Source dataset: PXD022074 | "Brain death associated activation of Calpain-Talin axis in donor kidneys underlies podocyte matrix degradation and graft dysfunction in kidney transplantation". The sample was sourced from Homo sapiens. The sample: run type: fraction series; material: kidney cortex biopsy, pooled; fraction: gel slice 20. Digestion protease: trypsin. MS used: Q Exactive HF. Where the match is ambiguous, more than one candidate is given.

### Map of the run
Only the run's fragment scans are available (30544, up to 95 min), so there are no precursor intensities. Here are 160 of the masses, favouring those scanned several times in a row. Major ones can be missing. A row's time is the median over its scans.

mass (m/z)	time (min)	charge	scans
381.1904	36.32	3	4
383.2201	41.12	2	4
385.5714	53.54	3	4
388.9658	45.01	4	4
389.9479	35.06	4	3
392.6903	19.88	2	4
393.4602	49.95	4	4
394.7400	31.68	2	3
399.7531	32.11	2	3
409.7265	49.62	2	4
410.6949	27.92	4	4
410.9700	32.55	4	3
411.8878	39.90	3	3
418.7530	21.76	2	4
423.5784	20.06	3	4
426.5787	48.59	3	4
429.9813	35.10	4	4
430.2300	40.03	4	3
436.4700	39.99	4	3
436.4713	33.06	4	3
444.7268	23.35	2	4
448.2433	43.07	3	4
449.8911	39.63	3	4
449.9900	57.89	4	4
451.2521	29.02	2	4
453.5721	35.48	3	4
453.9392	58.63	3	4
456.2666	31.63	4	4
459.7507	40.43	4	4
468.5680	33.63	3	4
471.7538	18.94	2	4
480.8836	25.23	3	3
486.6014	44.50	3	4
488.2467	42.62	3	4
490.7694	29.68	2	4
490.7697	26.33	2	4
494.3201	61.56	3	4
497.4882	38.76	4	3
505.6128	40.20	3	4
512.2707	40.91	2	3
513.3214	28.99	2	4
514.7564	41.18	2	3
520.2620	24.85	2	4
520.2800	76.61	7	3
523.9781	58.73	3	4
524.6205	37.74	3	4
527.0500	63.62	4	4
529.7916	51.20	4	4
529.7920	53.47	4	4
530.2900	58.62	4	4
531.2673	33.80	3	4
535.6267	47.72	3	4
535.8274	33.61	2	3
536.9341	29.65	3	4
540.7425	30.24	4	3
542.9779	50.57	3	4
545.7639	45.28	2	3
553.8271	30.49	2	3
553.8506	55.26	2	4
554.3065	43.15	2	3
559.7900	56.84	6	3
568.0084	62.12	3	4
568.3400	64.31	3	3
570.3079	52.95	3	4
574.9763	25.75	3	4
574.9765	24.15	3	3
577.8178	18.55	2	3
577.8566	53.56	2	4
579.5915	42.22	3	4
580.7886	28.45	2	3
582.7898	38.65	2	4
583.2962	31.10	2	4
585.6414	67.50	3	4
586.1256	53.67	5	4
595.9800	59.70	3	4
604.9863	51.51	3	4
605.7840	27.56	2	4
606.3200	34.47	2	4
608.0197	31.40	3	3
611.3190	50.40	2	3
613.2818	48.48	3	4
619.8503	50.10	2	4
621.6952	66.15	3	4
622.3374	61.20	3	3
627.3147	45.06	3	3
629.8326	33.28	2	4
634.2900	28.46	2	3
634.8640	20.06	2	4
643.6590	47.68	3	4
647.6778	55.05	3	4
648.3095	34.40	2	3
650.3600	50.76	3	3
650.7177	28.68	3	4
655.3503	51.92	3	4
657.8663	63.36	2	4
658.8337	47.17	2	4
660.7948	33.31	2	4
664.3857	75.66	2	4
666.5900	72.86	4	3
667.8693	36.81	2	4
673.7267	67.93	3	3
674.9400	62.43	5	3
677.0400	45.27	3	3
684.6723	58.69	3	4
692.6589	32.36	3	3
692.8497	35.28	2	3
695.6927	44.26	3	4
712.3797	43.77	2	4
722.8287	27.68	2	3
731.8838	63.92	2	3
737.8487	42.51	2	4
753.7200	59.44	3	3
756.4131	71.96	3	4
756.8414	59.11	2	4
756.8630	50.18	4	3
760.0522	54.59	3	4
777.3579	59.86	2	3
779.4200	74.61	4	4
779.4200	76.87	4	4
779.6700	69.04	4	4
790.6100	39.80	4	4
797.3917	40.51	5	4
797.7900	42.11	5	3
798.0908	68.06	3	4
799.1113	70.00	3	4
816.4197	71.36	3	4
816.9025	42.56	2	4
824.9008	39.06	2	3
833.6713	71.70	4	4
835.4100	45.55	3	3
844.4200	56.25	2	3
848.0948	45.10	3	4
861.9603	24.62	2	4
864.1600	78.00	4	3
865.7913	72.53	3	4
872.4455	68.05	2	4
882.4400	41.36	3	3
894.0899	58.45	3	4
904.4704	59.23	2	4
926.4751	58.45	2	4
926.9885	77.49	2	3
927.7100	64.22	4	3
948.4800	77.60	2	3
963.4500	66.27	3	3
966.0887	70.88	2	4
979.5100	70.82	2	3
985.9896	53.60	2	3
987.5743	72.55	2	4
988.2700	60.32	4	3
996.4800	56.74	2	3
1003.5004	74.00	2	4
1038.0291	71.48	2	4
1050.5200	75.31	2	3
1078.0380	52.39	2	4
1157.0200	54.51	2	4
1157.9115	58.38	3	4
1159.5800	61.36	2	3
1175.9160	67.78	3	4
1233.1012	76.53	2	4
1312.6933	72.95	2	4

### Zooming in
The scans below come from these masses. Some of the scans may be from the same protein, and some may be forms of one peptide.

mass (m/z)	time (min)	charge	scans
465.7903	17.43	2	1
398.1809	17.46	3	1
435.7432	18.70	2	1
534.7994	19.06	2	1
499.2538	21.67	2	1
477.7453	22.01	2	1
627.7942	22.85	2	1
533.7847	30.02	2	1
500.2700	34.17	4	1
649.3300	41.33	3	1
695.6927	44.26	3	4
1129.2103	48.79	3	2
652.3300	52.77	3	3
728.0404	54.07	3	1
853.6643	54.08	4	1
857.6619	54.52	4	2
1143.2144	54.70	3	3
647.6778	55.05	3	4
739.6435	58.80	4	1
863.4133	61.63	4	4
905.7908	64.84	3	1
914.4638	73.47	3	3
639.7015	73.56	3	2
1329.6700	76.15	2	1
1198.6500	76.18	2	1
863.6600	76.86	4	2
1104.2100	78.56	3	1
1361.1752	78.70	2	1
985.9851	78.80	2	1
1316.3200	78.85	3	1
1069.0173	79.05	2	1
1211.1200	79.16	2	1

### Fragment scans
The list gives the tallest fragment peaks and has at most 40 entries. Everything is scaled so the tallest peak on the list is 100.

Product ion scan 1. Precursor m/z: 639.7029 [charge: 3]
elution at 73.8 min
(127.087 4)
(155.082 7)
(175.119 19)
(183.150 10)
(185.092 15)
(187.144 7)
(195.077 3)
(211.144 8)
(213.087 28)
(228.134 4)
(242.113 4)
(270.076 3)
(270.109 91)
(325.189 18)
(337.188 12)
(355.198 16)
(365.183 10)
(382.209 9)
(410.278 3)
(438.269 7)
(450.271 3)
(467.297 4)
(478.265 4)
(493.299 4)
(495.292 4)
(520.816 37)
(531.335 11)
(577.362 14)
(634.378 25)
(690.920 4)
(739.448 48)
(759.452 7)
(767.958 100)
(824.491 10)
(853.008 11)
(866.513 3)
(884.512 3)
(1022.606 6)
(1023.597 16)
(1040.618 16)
Best hit: (+26.02)-EGGLGPLNIPLLADVTRR
Estimated probability: 85%
Other contenders: something unlisted, 15%
Protein: Peroxiredoxin-2 (PRDX2, P32119)
Ions assigned: 767.96 = y14^2, 270.11 = b3, 739.45 = y13^2, 520.82 = y9^2, 213.09 = b2, 634.38 = y11^2, 175.12 = y1, 325.19 = internal PLN, 1040.62 = y9, 1023.60 = y9-NH3, 185.09 = a2, 577.36 = y10^2, 853.01 = y16^2, 531.34 = y4, 183.15 = internal PL-CO, 365.18 = b4-H2O, 824.49 = y15^2, 382.21 = internal GPLN, 211.14 = internal PL, 438.27 = internal PLNI, 759.45 = y14-NH3^2, 155.08 = internal GP, 1022.61 = y9-H2O, 127.09 = internal GP-CO, 690.92 = y12^2, 228.13 = internal LN, 242.11 = a3, 195.08 = b2-H2O

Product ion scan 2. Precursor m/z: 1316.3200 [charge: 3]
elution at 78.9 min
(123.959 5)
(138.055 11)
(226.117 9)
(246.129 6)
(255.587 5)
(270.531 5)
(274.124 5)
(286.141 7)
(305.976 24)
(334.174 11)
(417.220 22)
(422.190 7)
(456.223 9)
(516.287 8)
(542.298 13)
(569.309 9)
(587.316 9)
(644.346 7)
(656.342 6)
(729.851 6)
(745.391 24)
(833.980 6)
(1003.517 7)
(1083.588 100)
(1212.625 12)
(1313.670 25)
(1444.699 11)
Best hit: SLC(+57.02)LLYSLYGISQNAGDFLQGSIMTEPQITQVNQR with an M+2 precursor
Estimated probability: 40%
Other contenders: SLC(+57.02)LLYSLYGISQN(+0.98)AGDFLQGSIMTEPQITQVNQR with an M+1 precursor, 30%; SLC(+57.02)LLYSLYGISQNAGDFLQ(+0.98)GSIMTEPQITQVNQR with an M+1 precursor, 10%; SLC(+57.02)LLYSLYGISQ(+0.98)NAGDFLQGSIMTEPQITQVNQR with an M+1 precursor, 10%
Protein: Peroxisomal acyl-coenzyme A oxidase 1 (ACOX1, Q15067)
Ions assigned under the best match: 1083.59 = y9, 1313.67 = y11, 745.39 = y6, 417.22 = y3, 542.30 = y9^2, 1212.63 = y10, 334.17 = internal LYG, 1444.70 = y12, 569.31 = b5-H2O, 456.22 = b4-H2O, 587.32 = b5, 226.12 = internal PQ, 516.29 = y4, 644.35 = y5, 274.12 = internal LC(+57.02)

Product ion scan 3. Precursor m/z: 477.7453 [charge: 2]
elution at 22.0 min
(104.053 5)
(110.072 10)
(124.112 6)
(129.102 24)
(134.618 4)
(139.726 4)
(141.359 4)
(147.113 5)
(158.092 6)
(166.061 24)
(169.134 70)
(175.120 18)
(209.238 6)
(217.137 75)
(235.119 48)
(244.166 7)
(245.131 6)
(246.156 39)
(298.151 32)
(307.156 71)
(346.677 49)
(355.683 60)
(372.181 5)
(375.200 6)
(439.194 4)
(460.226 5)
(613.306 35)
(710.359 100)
Best hit: IMPHTEAR
Estimated probability: 98%
Protein: Medium-chain acyl-CoA ligase ACSF2, mitochondrial (ACSF2, Q96CM8)
Ions assigned: 710.36 = y6, 217.14 = a2, 307.16 = y5^2, 355.68 = y6^2, 346.68 = y6-H2O^2, 235.12 = internal PH, 246.16 = y2, 613.31 = y5, 298.15 = y5-H2O^2, 175.12 = y1, 110.07 = imm(H), 158.09 = y1-NH3, 375.20 = y3, 245.13 = b2, 104.05 = imm(M), 439.19 = internal HTEA

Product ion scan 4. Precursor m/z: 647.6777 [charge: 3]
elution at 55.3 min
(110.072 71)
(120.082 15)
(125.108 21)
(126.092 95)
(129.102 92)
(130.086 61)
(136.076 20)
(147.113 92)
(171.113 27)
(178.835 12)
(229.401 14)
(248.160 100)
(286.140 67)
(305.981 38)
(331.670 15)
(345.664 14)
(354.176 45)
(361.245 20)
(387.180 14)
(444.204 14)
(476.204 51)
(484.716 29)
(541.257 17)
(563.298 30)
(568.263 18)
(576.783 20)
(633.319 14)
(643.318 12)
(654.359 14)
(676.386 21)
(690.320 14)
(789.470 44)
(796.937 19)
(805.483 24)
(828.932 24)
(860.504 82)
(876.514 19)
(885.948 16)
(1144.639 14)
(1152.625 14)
Best hit: (+43.01)-KNGGLGHM(+15.99)NIALLSDLTK
Estimated probability: 50%
Other contenders: something unlisted, 50%
Protein: Thioredoxin-dependent peroxide reductase, mitochondrial (PRDX3, P30048), if the peptide is right
Ions assigned: 248.16 = y2, 129.10 = y1-H2O, 147.11 = y1, 860.50 = y8, 110.07 = imm(H), 130.09 = y1-NH3, 476.20 = b9-NH3^2, 354.18 = b7^2, 789.47 = y7, 563.30 = y5, 484.72 = b9^2, 171.11 = internal GL, 676.39 = y6, 576.78 = b11^2, 361.25 = y3, 568.26 = b11-NH3^2, 541.26 = b10^2, 345.66 = b7-NH3^2, 633.32 = b12^2, 690.32 = b7-NH3

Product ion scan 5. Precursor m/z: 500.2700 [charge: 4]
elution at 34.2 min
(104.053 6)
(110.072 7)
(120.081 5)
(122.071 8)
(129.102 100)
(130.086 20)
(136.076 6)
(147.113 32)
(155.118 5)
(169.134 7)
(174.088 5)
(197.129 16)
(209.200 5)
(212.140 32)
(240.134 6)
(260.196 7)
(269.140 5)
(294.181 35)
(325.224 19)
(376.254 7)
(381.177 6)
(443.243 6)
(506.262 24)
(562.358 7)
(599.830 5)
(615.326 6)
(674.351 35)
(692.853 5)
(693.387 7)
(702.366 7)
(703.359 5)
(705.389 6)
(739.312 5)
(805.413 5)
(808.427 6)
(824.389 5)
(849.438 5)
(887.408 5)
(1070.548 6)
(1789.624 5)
Best hit: unidentified

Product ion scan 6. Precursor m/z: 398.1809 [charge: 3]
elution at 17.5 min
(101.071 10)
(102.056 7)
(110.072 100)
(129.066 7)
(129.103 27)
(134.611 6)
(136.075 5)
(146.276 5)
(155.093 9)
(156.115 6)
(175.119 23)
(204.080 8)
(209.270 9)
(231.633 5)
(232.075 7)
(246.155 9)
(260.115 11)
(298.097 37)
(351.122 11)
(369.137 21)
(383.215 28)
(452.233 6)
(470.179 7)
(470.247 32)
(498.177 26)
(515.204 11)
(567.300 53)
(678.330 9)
Best hit: HC(+57.02)AEQPSHAR
Estimated probability: 99%
Protein: UNC5C-like protein (UNC5CL, Q8IV45)
Ions assigned: 110.07 = imm(H), 567.30 = y5, 298.10 = b2, 470.25 = y4, 383.22 = y3, 498.18 = b4, 175.12 = y1, 369.14 = b3, 351.12 = b3-H2O, 101.07 = imm(Q), 678.33 = y6-NH3, 246.16 = y2, 204.08 = internal C(+57.02)A-CO, 470.18 = a4, 102.06 = imm(E), 232.08 = internal C(+57.02)A, 452.23 = y4-H2O

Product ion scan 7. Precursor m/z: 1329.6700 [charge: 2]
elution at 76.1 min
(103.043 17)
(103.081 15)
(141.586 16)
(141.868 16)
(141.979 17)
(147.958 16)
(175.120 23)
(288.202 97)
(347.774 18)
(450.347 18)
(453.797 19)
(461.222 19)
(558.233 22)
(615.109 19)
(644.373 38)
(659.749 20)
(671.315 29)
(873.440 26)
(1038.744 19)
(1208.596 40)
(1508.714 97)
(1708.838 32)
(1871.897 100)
Best hit: NGQGFALVYSITAQSTFNDLQDLR
Estimated probability: 90%
Protein: Ras-related protein Rap-1b (RAP1B, P61224) (or a close relative)
Ions assigned: 1871.90 = y16, 1508.71 = y13, 288.20 = y2, 1208.60 = y10, 644.37 = y5, 1708.84 = y15, 671.32 = b7-NH3, 873.44 = y7, 175.12 = y1, 558.23 = b6-NH3

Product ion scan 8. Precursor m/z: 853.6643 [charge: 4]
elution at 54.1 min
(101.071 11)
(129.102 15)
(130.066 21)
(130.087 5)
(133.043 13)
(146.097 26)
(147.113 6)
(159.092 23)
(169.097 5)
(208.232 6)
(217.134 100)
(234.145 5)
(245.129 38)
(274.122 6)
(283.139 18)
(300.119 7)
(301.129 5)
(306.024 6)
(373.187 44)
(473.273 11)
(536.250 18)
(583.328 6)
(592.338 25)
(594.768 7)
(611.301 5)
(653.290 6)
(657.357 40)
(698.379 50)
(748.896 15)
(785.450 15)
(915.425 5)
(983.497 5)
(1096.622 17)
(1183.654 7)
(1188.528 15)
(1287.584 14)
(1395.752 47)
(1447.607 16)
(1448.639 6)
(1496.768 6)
Best hit: (+26.02)-AFQYVETHGEVC(+57.02)PANWTPDSPTIKPSPAASK
Estimated probability: 85%
Other contenders: something unlisted, 15%
Protein: Thioredoxin-dependent peroxide reductase, mitochondrial (PRDX3, P30048)
Ions assigned: 217.13 = a2, 698.38 = y14^2, 1395.75 = y14, 373.19 = b3, 657.36 = y7, 245.13 = b2, 592.34 = y12^2, 159.09 = imm(W), 283.14 = internal PAN, 536.25 = b4, 1096.62 = y11, 1447.61 = b12, 785.45 = y8, 1188.53 = b10, 748.90 = y15^2, 129.10 = y1-H2O, 1287.58 = b11, 133.04 = imm(C(cam)), 473.27 = y5, 101.07 = imm(Q), 300.12 = internal PDS, 1183.65 = y12, 594.77 = b10^2, 583.33 = y12-H2O^2, 147.11 = y1, 1496.77 = y15, 301.13 = internal NW, 611.30 = internal PDSPTI, 234.15 = y2, 130.09 = y1-NH3, 169.10 = internal PA

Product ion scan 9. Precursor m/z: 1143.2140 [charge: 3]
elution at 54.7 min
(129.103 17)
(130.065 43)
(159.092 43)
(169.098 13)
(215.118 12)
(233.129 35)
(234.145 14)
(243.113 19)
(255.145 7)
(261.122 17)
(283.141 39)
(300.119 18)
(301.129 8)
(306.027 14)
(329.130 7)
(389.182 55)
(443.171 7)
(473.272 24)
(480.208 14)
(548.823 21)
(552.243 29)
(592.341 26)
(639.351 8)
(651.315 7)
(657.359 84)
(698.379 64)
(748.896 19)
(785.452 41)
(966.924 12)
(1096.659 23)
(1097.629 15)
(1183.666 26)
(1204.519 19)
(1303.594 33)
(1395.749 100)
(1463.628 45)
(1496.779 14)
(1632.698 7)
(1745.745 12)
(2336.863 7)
Compared with scan 8, the neutral mass is about 15.99 Da heavier. Shared peaks include scan 8's y7, y8, y12, y12^2, y14, y14^2, y15 and y15^2. Shifted by that mass: scan 8's b2 to 261.12, b3 to 389.18, b4 to 552.24, b10 to 1204.52, b11 to 1303.59.
Best hit: (+42.01)-AFQYVETHGEVC(+57.02)PANWTPDSPTIKPSPAASK
Estimated probability: 65%
Other contenders: something unlisted, 35%
Protein: Thioredoxin-dependent peroxide reductase, mitochondrial (PRDX3, P30048), if the peptide is right
Ions assigned: 1395.75 = y14, 657.36 = y7, 698.38 = y14^2, 389.18 = b3, 1463.63 = b12, 159.09 = imm(W), 785.45 = y8, 283.14 = internal PAN, 233.13 = a2, 1303.59 = b11, 552.24 = b4, 592.34 = y12^2, 1183.67 = y12, 473.27 = y5, 548.82 = y11^2, 1204.52 = b10, 243.11 = b2-H2O, 748.90 = y15^2, 300.12 = internal PDS, 261.12 = b2, 129.10 = y1-H2O, 234.15 = y2, 1496.78 = y15, 169.10 = internal PA, 1745.75 = b15, 301.13 = internal NW, 639.35 = y7-H2O, 329.13 = internal C(+57.02)PA, 651.32 = b5, 443.17 = internal C(+57.02)PAN

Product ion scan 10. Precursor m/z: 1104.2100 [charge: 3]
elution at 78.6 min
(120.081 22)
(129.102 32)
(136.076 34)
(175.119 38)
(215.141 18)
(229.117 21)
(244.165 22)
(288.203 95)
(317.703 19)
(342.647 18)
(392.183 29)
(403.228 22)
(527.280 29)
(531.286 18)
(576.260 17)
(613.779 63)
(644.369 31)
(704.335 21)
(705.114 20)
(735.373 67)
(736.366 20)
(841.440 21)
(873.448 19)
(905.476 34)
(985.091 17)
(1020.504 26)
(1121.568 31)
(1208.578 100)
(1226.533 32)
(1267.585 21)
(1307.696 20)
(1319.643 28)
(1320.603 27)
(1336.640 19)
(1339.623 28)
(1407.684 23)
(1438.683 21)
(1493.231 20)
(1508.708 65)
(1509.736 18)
Best hit: DLYMKN(+0.98)GQGFALVYSITAQSTFNDLQDLR with an M+1 precursor
Estimated probability: 85%
Other contenders: something unlisted, 15%
Protein: Ras-related protein Rap-1b (RAP1B, P61224) (or a close relative)
Ions assigned: 1208.58 = y10, 288.20 = y2, 1508.71 = y13, 613.78 = b11^2, 175.12 = y1, 136.08 = imm(Y), 1226.53 = b11, 644.37 = y5, 1121.57 = y9, 392.18 = b3, 1319.64 = y11-NH3, 1339.62 = b12, 1020.50 = y8, 1407.68 = y12, 120.08 = imm(F), 403.23 = y3, 1438.68 = b13, 1267.59 = b23-NH3^2, 229.12 = b2, 704.34 = y12^2, 873.45 = y7, 1336.64 = y11, 531.29 = y4

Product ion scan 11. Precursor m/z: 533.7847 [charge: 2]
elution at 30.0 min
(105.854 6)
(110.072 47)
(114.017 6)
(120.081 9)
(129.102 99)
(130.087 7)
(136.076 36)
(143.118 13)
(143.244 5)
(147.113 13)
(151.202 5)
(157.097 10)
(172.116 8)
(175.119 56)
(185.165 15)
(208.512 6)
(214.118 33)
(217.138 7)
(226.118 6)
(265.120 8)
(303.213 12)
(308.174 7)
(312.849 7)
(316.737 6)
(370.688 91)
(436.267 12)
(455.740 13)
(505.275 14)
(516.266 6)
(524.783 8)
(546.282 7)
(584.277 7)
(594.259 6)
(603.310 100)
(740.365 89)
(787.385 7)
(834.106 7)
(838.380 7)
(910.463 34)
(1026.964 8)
Best hit: GVGLHGELER
Estimated probability: 99%
Protein: Ufm1-specific protease 1 (UFSP1, Q6NVU6)
Ions assigned: 603.31 = y5, 129.10 = a2, 370.69 = y6^2, 740.37 = y6, 175.12 = y1, 110.07 = imm(H), 214.12 = b3, 505.28 = y9^2, 455.74 = y8^2, 157.10 = b2, 524.78 = precursor-H2O^2, 546.28 = y4

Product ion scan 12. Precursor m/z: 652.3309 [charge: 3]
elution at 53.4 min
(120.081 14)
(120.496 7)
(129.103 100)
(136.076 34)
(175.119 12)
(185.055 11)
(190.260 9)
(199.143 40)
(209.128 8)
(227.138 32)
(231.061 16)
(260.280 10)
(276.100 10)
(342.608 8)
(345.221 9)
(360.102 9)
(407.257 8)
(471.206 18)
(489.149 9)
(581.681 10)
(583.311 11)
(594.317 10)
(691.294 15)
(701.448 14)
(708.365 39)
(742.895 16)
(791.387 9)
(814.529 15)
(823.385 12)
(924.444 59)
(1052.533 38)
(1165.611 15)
Best hit: (+26.02)-LSEDYGVLKTDEGIAYR
Estimated probability: 90%
Protein: Peroxiredoxin-2 (PRDX2, P32119)
Ions assigned: 924.44 = y8, 199.14 = a2, 708.37 = y6, 1052.53 = y9, 136.08 = imm(Y), 227.14 = b2, 471.21 = b4, 742.90 = y13^2, 691.29 = b6, 1165.61 = y10, 175.12 = y1, 823.39 = y7, 583.31 = y10^2, 791.39 = y14-H2O^2, 209.13 = b2-H2O

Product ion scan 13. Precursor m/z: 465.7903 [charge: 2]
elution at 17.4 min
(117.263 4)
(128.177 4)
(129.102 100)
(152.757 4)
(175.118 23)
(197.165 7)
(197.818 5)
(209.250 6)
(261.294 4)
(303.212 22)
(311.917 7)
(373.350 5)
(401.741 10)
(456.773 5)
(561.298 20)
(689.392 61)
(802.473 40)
Best hit: KLEAVSKR
Estimated probability: 99%
Protein: Matrilin-1 (MATN1, P21941)
Ions assigned: 689.39 = y6, 802.47 = y7, 175.12 = y1, 303.21 = y2, 401.74 = y7^2

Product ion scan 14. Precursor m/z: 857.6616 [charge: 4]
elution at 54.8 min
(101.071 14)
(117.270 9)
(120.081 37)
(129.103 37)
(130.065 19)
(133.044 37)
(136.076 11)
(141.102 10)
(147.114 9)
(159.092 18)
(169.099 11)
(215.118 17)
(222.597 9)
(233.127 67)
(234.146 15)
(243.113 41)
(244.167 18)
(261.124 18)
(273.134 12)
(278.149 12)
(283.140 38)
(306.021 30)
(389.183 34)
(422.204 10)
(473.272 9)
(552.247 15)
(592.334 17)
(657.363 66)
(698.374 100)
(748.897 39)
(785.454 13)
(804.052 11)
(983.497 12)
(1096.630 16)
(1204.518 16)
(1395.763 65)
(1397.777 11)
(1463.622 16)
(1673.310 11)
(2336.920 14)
Compared with scan 8, the neutral mass is about 15.99 Da heavier. Shared peaks include scan 8's y5, y7, y8, y11, y12^2, y14, y14^2 and y15^2. Shifted by that mass: that scan's b2 to 261.12, b3 to 389.18, b4 to 552.25, b10 to 1204.52, b12 to 1463.62.
Best hit: (+42.01)-AFQYVETHGEVC(+57.02)PANWTPDSPTIKPSPAASK
Estimated probability: 65%
Other contenders: something unlisted, 35%
Protein: Thioredoxin-dependent peroxide reductase, mitochondrial (PRDX3, P30048), if the peptide is right
Ions assigned: 698.37 = y14^2, 233.13 = a2, 657.36 = y7, 1395.76 = y14, 243.11 = b2-H2O, 748.90 = y15^2, 283.14 = internal PAN, 120.08 = imm(F), 129.10 = y1-H2O, 133.04 = imm(C(cam)), 389.18 = b3, 159.09 = imm(W), 261.12 = b2, 592.33 = y12^2, 1463.62 = b12, 1204.52 = b10, 1096.63 = y11, 234.15 = y2, 552.25 = b4, 101.07 = imm(Q), 785.45 = y8, 136.08 = imm(Y), 804.05 = y23^3, 169.10 = internal PA, 141.10 = internal PA-CO, 147.11 = y1, 473.27 = y5

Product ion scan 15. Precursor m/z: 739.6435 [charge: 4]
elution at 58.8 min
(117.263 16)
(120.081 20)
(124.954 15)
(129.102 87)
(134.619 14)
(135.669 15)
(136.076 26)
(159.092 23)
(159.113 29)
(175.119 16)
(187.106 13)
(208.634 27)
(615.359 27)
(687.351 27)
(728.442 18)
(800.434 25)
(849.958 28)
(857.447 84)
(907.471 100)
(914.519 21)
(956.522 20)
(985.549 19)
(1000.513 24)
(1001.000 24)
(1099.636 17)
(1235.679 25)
Best hit: KLGC(+57.02)EVLGVSVDSQFTHLAWINTPRK
Estimated probability: 90%
Protein: Peroxiredoxin-2 (PRDX2, P32119)
Ions assigned: 907.47 = y15^2, 129.10 = y1-H2O, 857.45 = b8, 159.11 = internal VS-CO, 849.96 = y14^2, 687.35 = b6, 615.36 = y5, 800.43 = b7, 1000.51 = y17^2, 159.09 = imm(W), 914.52 = y7, 120.08 = imm(F), 956.52 = b9, 985.55 = y8, 728.44 = y6, 187.11 = internal VS

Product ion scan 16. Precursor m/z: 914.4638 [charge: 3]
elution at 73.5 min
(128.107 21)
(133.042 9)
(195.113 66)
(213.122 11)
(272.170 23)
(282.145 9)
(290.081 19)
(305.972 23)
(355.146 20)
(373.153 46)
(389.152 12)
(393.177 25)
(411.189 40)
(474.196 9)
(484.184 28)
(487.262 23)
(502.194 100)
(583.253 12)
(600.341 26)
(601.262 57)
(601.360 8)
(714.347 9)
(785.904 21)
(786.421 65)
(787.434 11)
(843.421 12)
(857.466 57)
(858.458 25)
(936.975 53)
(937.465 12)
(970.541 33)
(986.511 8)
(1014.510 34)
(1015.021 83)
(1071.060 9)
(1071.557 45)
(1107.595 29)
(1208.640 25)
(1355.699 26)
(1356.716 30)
Best hit: (+42.01)-LGC(+57.02)EVLGVSVDSQFTHLAWINTPR
Estimated probability: 85%
Other contenders: something unlisted, 15%
Protein: Peroxiredoxin-2 (PRDX2, P32119)
Ions assigned: 502.19 = b4, 195.11 = b2-H2O, 786.42 = y6, 857.47 = y7, 601.26 = b5, 373.15 = b3, 1014.51 = y18^2, 970.54 = y8, 1107.60 = y9, 484.18 = b4-H2O, 1355.70 = y11, 600.34 = y5, 1208.64 = y10, 487.26 = y4, 272.17 = y2, 128.11 = a1, 785.90 = y13^2, 355.15 = b3-H2O, 290.08 = internal C(+57.02)E, 583.25 = b5-H2O, 843.42 = y14^2, 213.12 = b2, 474.20 = a4, 1071.06 = y19^2, 133.04 = imm(C(cam)), 714.35 = b6

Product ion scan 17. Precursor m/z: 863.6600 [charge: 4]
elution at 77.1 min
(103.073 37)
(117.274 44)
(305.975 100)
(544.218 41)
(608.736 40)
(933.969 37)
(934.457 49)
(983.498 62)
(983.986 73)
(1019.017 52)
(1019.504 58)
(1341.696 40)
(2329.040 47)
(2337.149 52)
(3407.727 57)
Best hit: ANEFHDVNC(+57.02)EVVAVSVDSHFSHLAWINTPR with an M+1 precursor
Estimated probability: 45%
Other contenders: something unlisted, 55%
Protein: Thioredoxin-dependent peroxide reductase, mitochondrial (PRDX3, P30048), if the peptide is right
Ions assigned: 983.50 = y17^2, 1019.02 = y18^2, 544.22 = b9^2, 608.74 = b10^2, 1341.70 = y11, 933.97 = y16^2

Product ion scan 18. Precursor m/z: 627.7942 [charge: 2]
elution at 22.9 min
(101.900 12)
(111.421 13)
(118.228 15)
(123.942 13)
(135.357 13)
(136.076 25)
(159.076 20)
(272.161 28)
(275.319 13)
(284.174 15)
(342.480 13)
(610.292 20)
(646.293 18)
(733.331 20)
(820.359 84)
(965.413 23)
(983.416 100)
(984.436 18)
Best hit: TGIYSSTSC(+71.04)HK
Estimated probability: 70%
Other contenders: something unlisted, 30%
Protein: Pro-cathepsin H (CTSH, P09668), if the peptide is right
Ions assigned: 983.42 = y8, 820.36 = y7, 272.16 = b3, 136.08 = imm(Y), 965.41 = y8-H2O, 733.33 = y6, 159.08 = b2, 646.29 = y5, 284.17 = y2

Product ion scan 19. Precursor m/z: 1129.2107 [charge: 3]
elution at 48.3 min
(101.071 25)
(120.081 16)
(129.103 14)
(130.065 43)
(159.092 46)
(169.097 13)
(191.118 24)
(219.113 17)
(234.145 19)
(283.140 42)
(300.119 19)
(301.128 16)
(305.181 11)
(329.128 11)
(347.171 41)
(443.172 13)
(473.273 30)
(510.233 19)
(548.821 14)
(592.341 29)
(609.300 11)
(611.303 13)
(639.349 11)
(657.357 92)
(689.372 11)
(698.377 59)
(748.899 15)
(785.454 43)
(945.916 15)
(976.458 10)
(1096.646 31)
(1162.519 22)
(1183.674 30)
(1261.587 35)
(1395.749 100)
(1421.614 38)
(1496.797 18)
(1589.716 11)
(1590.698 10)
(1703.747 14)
Compared with scan 8, the neutral mass is about 26.02 Da lighter. The peaks in common include that scan's y8, y11, y12, y12^2, y14, y14^2, y15 and y15^2. Shifted by that mass: scan 8's b2 to 219.11, b3 to 347.17, b4 to 510.23, b10 to 1162.52, b11 to 1261.59.
Best hit: AFQYVETHGEVC(+57.02)PANWTPDSPTIKPSPAASK
Estimated probability: 99%
Protein: Thioredoxin-dependent peroxide reductase, mitochondrial (PRDX3, P30048)
Ions assigned: 1395.75 = y14, 657.36 = y7, 698.38 = y14^2, 159.09 = imm(W), 785.45 = y8, 283.14 = internal PAN, 347.17 = b3, 1421.61 = b12, 1261.59 = b11, 1096.65 = y11, 1183.67 = y12, 473.27 = y5, 592.34 = y12^2, 101.07 = imm(Q), 191.12 = a2, 1162.52 = b10, 300.12 = internal PDS, 234.15 = y2, 510.23 = b4, 1496.80 = y15, 219.11 = b2, 301.13 = internal NW, 120.08 = imm(F), 748.90 = y15^2, 1703.75 = b15, 548.82 = y11^2, 129.10 = y1-H2O, 611.30 = internal PDSPTI, 443.17 = internal C(+57.02)PAN, 169.10 = internal PA, 639.35 = y7-H2O, 329.13 = internal C(+57.02)PA, 689.37 = y14-H2O^2, 609.30 = b5, 305.18 = y3, 1589.72 = b14, 976.46 = b8

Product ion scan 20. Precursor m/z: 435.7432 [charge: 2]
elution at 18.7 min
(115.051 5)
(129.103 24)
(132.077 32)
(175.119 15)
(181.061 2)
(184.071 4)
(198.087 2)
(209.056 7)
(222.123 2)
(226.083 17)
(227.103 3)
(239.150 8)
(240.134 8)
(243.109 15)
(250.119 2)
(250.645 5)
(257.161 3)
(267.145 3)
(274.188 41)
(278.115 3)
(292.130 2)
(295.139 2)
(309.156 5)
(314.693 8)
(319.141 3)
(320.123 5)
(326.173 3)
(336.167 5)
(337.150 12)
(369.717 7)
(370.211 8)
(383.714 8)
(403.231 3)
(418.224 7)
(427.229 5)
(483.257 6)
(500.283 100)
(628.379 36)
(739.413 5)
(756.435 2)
Best hit: NQKPEVR
Estimated probability: 99%
Protein: Large ribosomal subunit protein eL24 (RPL24, P83731)
Ions assigned: 500.28 = y4, 274.19 = y2, 628.38 = y5, 226.08 = b2-NH3, 243.11 = b2, 175.12 = y1, 314.69 = y5^2, 370.21 = y6-NH3^2, 369.72 = y6-H2O^2, 483.26 = y4-NH3, 250.65 = y4^2, 739.41 = y6-NH3, 427.23 = precursor-NH3^2, 227.10 = internal PE, 257.16 = y2-NH3, 326.17 = internal PEV, 403.23 = y3, 756.44 = y6

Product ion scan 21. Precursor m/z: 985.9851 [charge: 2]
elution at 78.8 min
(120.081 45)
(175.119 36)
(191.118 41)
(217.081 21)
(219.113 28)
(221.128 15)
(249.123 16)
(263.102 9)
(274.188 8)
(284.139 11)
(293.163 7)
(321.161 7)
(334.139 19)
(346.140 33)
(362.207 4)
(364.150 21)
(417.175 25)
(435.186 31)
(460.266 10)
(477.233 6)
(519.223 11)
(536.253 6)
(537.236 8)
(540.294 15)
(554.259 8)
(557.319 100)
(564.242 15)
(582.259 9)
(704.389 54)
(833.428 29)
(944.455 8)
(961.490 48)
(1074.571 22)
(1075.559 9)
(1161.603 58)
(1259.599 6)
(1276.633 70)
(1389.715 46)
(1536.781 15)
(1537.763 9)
Best hit: AFDTFLDSLQEFPWVR
Estimated probability: 99%
Protein: Death domain-containing protein CRADD (CRADD, P78560)
Ions assigned: 557.32 = y4, 1276.63 = y10, 1161.60 = y9, 704.39 = y5, 961.49 = y7, 1389.72 = y11, 120.08 = imm(F), 191.12 = a2, 175.12 = y1, 346.14 = internal FDT-H2O, 435.19 = b4, 833.43 = y6, 219.11 = b2, 417.18 = b4-H2O, 1074.57 = y8, 364.15 = internal FDT, 217.08 = internal DT, 334.14 = b3, 249.12 = internal TF, 1536.78 = y12, 564.24 = b5-H2O, 540.29 = y4-NH3, 221.13 = internal TF-CO, 284.14 = internal PW, 460.27 = y3, 582.26 = b5, 263.10 = internal FD, 554.26 = a5, 274.19 = y2, 944.46 = y7-NH3, 477.23 = internal DTFL, 1259.60 = y10-NH3, 362.21 = internal TFL

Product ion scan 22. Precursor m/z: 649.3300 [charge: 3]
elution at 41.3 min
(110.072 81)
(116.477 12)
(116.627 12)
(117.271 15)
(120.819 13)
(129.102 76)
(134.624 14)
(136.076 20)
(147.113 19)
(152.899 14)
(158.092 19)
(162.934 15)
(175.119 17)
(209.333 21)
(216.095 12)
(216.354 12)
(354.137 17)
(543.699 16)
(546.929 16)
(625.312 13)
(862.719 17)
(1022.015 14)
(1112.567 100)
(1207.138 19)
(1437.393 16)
Best hit: unassigned

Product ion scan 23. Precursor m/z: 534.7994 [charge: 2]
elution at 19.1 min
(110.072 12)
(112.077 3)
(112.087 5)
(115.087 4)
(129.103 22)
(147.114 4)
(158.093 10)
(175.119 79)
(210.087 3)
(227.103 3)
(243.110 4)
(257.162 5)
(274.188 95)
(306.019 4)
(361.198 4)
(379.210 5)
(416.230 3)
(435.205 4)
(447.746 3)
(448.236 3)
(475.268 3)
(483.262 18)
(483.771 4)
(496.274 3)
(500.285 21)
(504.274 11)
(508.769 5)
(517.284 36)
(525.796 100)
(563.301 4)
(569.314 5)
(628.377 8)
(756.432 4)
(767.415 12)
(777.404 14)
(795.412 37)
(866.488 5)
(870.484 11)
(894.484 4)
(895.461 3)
Against scan 20, this peptide measures about 198.11 Da heavier. Shared peaks include scan 20's y1, y2, y4, y5 and y6.
Best hit: (+42.01)-RNQKPEVR
Estimated probability: 85%
Other contenders: something unlisted, 15%
Protein: Large ribosomal subunit protein eL24 (RPL24, P83731)
Ions assigned: 525.80 = precursor-H2O^2, 274.19 = y2, 175.12 = y1, 795.41 = b6, 500.29 = y4, 483.26 = y4-NH3, 777.40 = b6-H2O, 767.42 = a6, 870.48 = y7, 158.09 = y1-NH3, 628.38 = y5, 112.09 = imm(R-NH3), 866.49 = a7, 569.31 = b4, 257.16 = y2-NH3, 756.43 = y6, 894.48 = b7, 243.11 = internal NQ, 227.10 = internal PE, 447.75 = b7^2

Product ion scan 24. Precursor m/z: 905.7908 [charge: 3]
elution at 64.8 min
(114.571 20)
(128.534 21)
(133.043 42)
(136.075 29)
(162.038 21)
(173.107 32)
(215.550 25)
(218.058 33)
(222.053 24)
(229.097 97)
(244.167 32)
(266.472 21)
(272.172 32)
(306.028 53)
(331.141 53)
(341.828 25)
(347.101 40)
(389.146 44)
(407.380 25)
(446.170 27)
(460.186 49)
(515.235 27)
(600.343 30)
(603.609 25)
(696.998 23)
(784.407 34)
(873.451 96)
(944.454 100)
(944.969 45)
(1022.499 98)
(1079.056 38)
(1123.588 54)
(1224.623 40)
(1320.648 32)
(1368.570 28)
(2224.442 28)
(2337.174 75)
Best hit: LGC(+57.02)EVLGVSVDSQFTHLAW(+15.99)INTPR
Estimated probability: 40%
Other contenders: something unlisted, 60%
Protein: Peroxiredoxin-2 (PRDX2, P32119), if the peptide is right
Ions assigned: 944.45 = y16^2, 1022.50 = y18^2, 873.45 = y7, 1123.59 = y9, 331.14 = b3, 460.19 = b4, 389.15 = internal C(+57.02)EV, 133.04 = imm(C(cam)), 347.10 = internal GC(+57.02)E, 1224.62 = y10, 1079.06 = y19^2, 784.41 = y6-H2O, 272.17 = y2, 600.34 = y5, 446.17 = internal GC(+57.02)EV

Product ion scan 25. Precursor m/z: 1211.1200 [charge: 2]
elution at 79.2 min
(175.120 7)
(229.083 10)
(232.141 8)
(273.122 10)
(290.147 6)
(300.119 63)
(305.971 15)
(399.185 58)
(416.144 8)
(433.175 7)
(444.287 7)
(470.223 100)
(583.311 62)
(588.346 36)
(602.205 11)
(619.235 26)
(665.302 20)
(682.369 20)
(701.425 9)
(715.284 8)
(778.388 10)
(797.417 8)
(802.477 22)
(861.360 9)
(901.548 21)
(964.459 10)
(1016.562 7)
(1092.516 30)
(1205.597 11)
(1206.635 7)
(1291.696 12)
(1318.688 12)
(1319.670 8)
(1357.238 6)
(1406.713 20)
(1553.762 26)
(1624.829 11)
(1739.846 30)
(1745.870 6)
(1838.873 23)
Best hit: (+26.02)-SDAVALVDAFDFQDVTLGSVLGR
Estimated probability: 90%
Protein: Peroxisomal acyl-coenzyme A oxidase 1 (ACOX1, Q15067)
Ions assigned: 470.22 = b5, 300.12 = b3, 583.31 = b6, 399.19 = b4, 588.35 = y6, 1739.85 = y16, 802.48 = y8, 901.55 = y9, 1406.71 = y13, 682.37 = b7, 1291.70 = y12, 1624.83 = y15, 229.08 = b2, 701.43 = y7, 232.14 = y2, 797.42 = b8, 175.12 = y1, 444.29 = y4, 1016.56 = y10

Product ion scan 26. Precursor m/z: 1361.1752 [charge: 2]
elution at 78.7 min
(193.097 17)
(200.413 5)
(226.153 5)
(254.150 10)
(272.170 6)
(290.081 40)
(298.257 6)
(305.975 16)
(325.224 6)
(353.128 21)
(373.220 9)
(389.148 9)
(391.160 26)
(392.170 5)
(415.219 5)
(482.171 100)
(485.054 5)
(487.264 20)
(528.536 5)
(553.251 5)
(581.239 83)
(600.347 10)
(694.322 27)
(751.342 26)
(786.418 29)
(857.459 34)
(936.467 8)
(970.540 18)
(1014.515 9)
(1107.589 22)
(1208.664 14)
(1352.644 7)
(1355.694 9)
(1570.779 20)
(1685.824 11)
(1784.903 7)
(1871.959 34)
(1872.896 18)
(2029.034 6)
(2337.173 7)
Best hit: unassigned

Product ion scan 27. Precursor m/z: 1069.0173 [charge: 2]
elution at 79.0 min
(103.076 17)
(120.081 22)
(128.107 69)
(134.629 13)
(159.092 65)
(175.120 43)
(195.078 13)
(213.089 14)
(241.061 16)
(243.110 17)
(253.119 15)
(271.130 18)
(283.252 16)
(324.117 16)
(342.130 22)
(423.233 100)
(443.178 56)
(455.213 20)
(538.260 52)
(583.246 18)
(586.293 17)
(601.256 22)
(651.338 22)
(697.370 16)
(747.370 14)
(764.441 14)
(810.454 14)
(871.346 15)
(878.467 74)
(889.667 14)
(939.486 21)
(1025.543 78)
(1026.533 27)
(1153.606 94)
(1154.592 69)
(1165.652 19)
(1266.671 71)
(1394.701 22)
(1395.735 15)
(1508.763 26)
Best hit: (+42.01)-LDDGWNQIQFNLLDFTR
Estimated probability: 85%
Other contenders: something unlisted, 15%
Protein: Cilia- and flagella-associated protein 20 (CFAP20, Q9Y6A4)
Ions assigned: 423.23 = y3, 1153.61 = y9, 1025.54 = y8, 878.47 = y7, 1266.67 = y10, 128.11 = a1, 159.09 = imm(W), 443.18 = b4, 538.26 = y4, 175.12 = y1, 1508.76 = y12, 651.34 = y5, 120.08 = imm(F), 271.13 = b2, 243.11 = internal NQ, 253.12 = b2-H2O, 871.35 = b7, 764.44 = y6

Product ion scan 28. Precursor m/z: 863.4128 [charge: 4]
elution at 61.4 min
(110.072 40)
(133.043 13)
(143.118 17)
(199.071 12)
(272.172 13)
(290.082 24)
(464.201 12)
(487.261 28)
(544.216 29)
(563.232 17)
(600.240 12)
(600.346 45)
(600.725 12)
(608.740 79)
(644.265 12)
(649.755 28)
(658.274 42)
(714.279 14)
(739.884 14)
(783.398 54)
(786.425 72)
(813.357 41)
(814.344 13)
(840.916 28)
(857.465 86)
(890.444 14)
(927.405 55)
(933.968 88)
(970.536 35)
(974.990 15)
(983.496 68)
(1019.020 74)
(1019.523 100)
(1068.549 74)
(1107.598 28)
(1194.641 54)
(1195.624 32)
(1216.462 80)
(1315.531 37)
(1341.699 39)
Best hit: ANEFHDVNC(+57.02)EVVAVSVDSHFSHLAWINTPR
Estimated probability: 99%
Protein: Thioredoxin-dependent peroxide reductase, mitochondrial (PRDX3, P30048)
Ions assigned: 1019.52 = y18^2+i, 933.97 = y16^2, 857.47 = y7, 1216.46 = b10, 608.74 = b10^2, 1068.55 = y19^2, 1019.02 = y18^2, 786.43 = y6, 983.50 = y17^2, 927.41 = b8, 1194.64 = y10, 783.40 = y13^2, 600.35 = y5, 658.27 = b11^2, 813.36 = b7, 110.07 = imm(H), 1341.70 = y11, 1315.53 = b11, 970.54 = y8, 544.22 = b9^2, 487.26 = y4, 1107.60 = y9, 649.76 = b11-NH3^2, 840.92 = y14^2, 290.08 = internal C(+57.02)E, 974.99 = y17-NH3^2, 714.28 = b6, 890.44 = y15^2, 739.88 = y12^2, 133.04 = imm(C(cam)), 272.17 = y2, 464.20 = b8^2

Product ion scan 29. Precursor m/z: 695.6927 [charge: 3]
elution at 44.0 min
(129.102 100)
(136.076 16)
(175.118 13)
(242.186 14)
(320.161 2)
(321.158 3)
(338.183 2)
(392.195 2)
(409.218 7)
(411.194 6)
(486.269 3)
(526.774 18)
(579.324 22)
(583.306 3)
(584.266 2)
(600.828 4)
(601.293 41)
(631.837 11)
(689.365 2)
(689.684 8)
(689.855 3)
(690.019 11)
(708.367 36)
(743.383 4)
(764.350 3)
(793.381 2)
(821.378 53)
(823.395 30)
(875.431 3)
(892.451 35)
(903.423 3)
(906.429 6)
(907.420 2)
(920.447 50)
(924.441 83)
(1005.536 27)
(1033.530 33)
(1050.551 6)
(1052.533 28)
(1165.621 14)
Compared with scan 12, the neutral mass is about 130.09 Da heavier. Recurring here: that scan's y1, y6, y7, y8, y9, y10 and y10^2. Moved by the same mass: scan 12's b4 to 601.29 (b5 here), b6 to 821.38 (b7 here).
Best hit: RLSEDYGVLKTDEGIAYR
Estimated probability: 99%
Protein: Peroxiredoxin-2 (PRDX2, P32119)
Ions assigned: 924.44 = y8, 821.38 = b7, 920.45 = b8, 601.29 = b5, 708.37 = y6, 892.45 = a8, 1033.53 = b9, 823.40 = y7, 1052.53 = y9, 1005.54 = a9, 579.32 = y5, 526.77 = y9^2, 136.08 = imm(Y), 1165.62 = y10, 242.19 = internal LK, 175.12 = y1, 631.84 = b11^2, 690.02 = precursor-NH3^3, 689.68 = precursor-H2O^3, 409.22 = y3, 411.19 = b7^2, 906.43 = y8-H2O, 583.31 = y10^2, 321.16 = y2-NH3, 903.42 = b8-NH3, 764.35 = b6, 486.27 = b4, 320.16 = internal YGV, 907.42 = y8-NH3, 392.20 = y3-NH3, 584.27 = b5-NH3, 338.18 = y2, 793.38 = a7

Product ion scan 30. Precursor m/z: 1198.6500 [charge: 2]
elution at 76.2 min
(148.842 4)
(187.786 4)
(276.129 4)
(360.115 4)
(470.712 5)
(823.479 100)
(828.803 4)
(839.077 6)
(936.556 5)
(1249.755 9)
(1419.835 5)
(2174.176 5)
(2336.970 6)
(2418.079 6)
Best hit: GGC(+57.02)LMLQDTGISLLIPPGAVAVGR with an M+1 precursor
Estimated probability: 60%
Other contenders: something unlisted, 40%
Protein: UNC5C-like protein (UNC5CL, Q8IV45), if the peptide is right
Ions assigned: 823.48 = y9, 1249.76 = y13, 936.56 = y10

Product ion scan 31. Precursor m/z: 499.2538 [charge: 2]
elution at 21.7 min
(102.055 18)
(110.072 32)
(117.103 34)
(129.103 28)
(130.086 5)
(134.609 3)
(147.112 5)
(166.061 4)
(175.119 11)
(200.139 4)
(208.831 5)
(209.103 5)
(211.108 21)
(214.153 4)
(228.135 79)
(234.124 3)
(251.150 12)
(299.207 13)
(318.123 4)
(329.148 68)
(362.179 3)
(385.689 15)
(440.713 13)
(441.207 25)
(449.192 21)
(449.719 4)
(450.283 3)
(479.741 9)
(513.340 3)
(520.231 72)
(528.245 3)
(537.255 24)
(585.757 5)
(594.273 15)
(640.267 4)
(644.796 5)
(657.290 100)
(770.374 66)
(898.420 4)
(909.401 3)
Best hit: VQIHANC(+57.02)R
Estimated probability: 99%
Protein: Cilia- and flagella-associated protein 20 (CFAP20, Q9Y6A4)
Ions assigned: 657.29 = y5, 228.14 = b2, 520.23 = y4, 329.15 = y5^2, 770.37 = y6, 110.07 = imm(H), 441.21 = y7-NH3^2, 449.19 = y3, 211.11 = b2-NH3, 385.69 = y6^2, 251.15 = internal IH, 175.12 = y1, 209.10 = internal HA, 318.12 = y2-NH3, 640.27 = y5-NH3, 200.14 = a2, 449.72 = y7^2

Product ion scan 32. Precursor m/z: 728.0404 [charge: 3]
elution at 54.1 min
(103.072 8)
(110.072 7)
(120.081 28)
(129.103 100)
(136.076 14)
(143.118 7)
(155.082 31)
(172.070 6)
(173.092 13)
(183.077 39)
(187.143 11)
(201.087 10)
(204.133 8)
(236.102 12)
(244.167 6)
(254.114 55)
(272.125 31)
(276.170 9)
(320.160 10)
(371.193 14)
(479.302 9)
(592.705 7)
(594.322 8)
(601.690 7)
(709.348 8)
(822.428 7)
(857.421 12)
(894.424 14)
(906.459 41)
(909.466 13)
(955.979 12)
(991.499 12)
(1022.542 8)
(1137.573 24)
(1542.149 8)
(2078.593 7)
Best hit: (+42.01)-GTAVVNGEFKDLSLDDFKGK
Estimated probability: 90%
Protein: Thioredoxin-dependent peroxide reductase, mitochondrial (PRDX3, P30048)
Ions assigned: 129.10 = y1-H2O, 254.11 = b3-H2O, 906.46 = y16^2, 183.08 = b2-H2O, 272.13 = b3, 120.08 = imm(F), 1137.57 = y10, 371.19 = b4, 173.09 = a2, 909.47 = y8, 991.50 = y18^2, 955.98 = y17^2, 201.09 = b2, 276.17 = internal FK, 479.30 = y4, 594.32 = y5, 1022.54 = y9, 709.35 = y6, 204.13 = y2, 822.43 = y7, 172.07 = internal NG

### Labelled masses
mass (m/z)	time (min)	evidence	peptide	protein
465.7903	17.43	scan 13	KLEAVSKR	MATN1
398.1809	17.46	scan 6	HC(+57.02)AEQPSHAR	UNC5CL
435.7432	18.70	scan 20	NQKPEVR	RPL24
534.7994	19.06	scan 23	(+42.01)-RNQKPEVR	RPL24
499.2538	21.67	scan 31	VQIHANC(+57.02)R	CFAP20
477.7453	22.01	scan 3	IMPHTEAR	ACSF2
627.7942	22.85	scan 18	TGIYSSTSC(+71.04)HK (uncertain)	CTSH, if the peptide is right
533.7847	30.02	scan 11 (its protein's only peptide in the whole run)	GVGLHGELER	UFSP1 (rests on one peptide)
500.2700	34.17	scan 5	unlabelled	-
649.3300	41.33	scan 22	unlabelled	-
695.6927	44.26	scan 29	RLSEDYGVLKTDEGIAYR	PRDX2
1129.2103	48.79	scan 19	AFQYVETHGEVC(+57.02)PANWTPDSPTIKPSPAASK	PRDX3
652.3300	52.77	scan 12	(+26.02)-LSEDYGVLKTDEGIAYR	PRDX2
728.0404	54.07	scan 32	(+42.01)-GTAVVNGEFKDLSLDDFKGK	PRDX3
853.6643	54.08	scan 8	(+26.02)-AFQYVETHGEVC(+57.02)PANWTPDSPTIKPSPAASK	PRDX3
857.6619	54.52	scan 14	(+42.01)-AFQYVETHGEVC(+57.02)PANWTPDSPTIKPSPAASK (uncertain)	PRDX3, if the peptide is right
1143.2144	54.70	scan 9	(+42.01)-AFQYVETHGEVC(+57.02)PANWTPDSPTIKPSPAASK (uncertain)	PRDX3, if the peptide is right
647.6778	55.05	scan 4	(+43.01)-KNGGLGHM(+15.99)NIALLSDLTK (only a guess)	PRDX3, if the peptide is right
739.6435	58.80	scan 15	KLGC(+57.02)EVLGVSVDSQFTHLAWINTPRK	PRDX2
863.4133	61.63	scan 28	ANEFHDVNC(+57.02)EVVAVSVDSHFSHLAWINTPR	PRDX3
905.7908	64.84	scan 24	LGC(+57.02)EVLGVSVDSQFTHLAW(+15.99)INTPR (only a guess)	PRDX2, if the peptide is right
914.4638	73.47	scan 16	(+42.01)-LGC(+57.02)EVLGVSVDSQFTHLAWINTPR	PRDX2
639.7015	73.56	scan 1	(+26.02)-EGGLGPLNIPLLADVTRR	PRDX2
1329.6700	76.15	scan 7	NGQGFALVYSITAQSTFNDLQDLR	RAP1B (or a close relative)
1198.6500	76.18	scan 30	GGC(+57.02)LMLQDTGISLLIPPGAVAVGR with an M+1 precursor (uncertain)	UNC5CL, if the peptide is right
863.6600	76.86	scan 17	ANEFHDVNC(+57.02)EVVAVSVDSHFSHLAWINTPR with an M+1 precursor (only a guess)	PRDX3, if the peptide is right
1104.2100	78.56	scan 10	DLYMKN(+0.98)GQGFALVYSITAQSTFNDLQDLR with an M+1 precursor	RAP1B (or a close relative)
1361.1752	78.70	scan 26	unlabelled	-
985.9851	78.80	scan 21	AFDTFLDSLQEFPWVR	CRADD
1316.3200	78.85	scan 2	SLC(+57.02)LLYSLYGISQNAGDFLQGSIMTEPQITQVNQR with an M+2 precursor (uncertain)	ACOX1
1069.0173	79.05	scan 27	(+42.01)-LDDGWNQIQFNLLDFTR	CFAP20
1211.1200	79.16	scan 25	(+26.02)-SDAVALVDAFDFQDVTLGSVLGR	ACOX1

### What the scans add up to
- Scans 1, 12, 15, 16 and 29: 5 peptides of Peroxiredoxin-2 (PRDX2, P32119). These scans cover residues 67-127 of its 198 residues. Scan 24 may belong here too.
- Scans 2 and 25: 2 peptides of Peroxisomal acyl-coenzyme A oxidase 1 (ACOX1, Q15067). These scans cover residues 557-591 and 601-623 of its 660 residues.
- Scans 7 and 10: 2 peptides of Ras-related protein Rap-1b (RAP1B, P61224). These scans cover residues 69-97 of its 184 residues. Each could also come from a close relative.
- Scans 8, 19, 28 and 32: 3 peptides of Thioredoxin-dependent peroxide reductase, mitochondrial (PRDX3, P30048). These scans cover residues 74-93, 119-148 and 218-248 of its 256 residues. Scans 4, 9, 14 and 17 may belong here too.
- Scans 20 and 23: 2 peptides of Large ribosomal subunit protein eL24 (RPL24, P83731). These scans cover residues 94-101 of its 157 residues.
- Scans 27 and 31: 2 peptides of Cilia- and flagella-associated protein 20 (CFAP20, Q9Y6A4). These scans cover residues 125-141 and 154-161 of its 193 residues.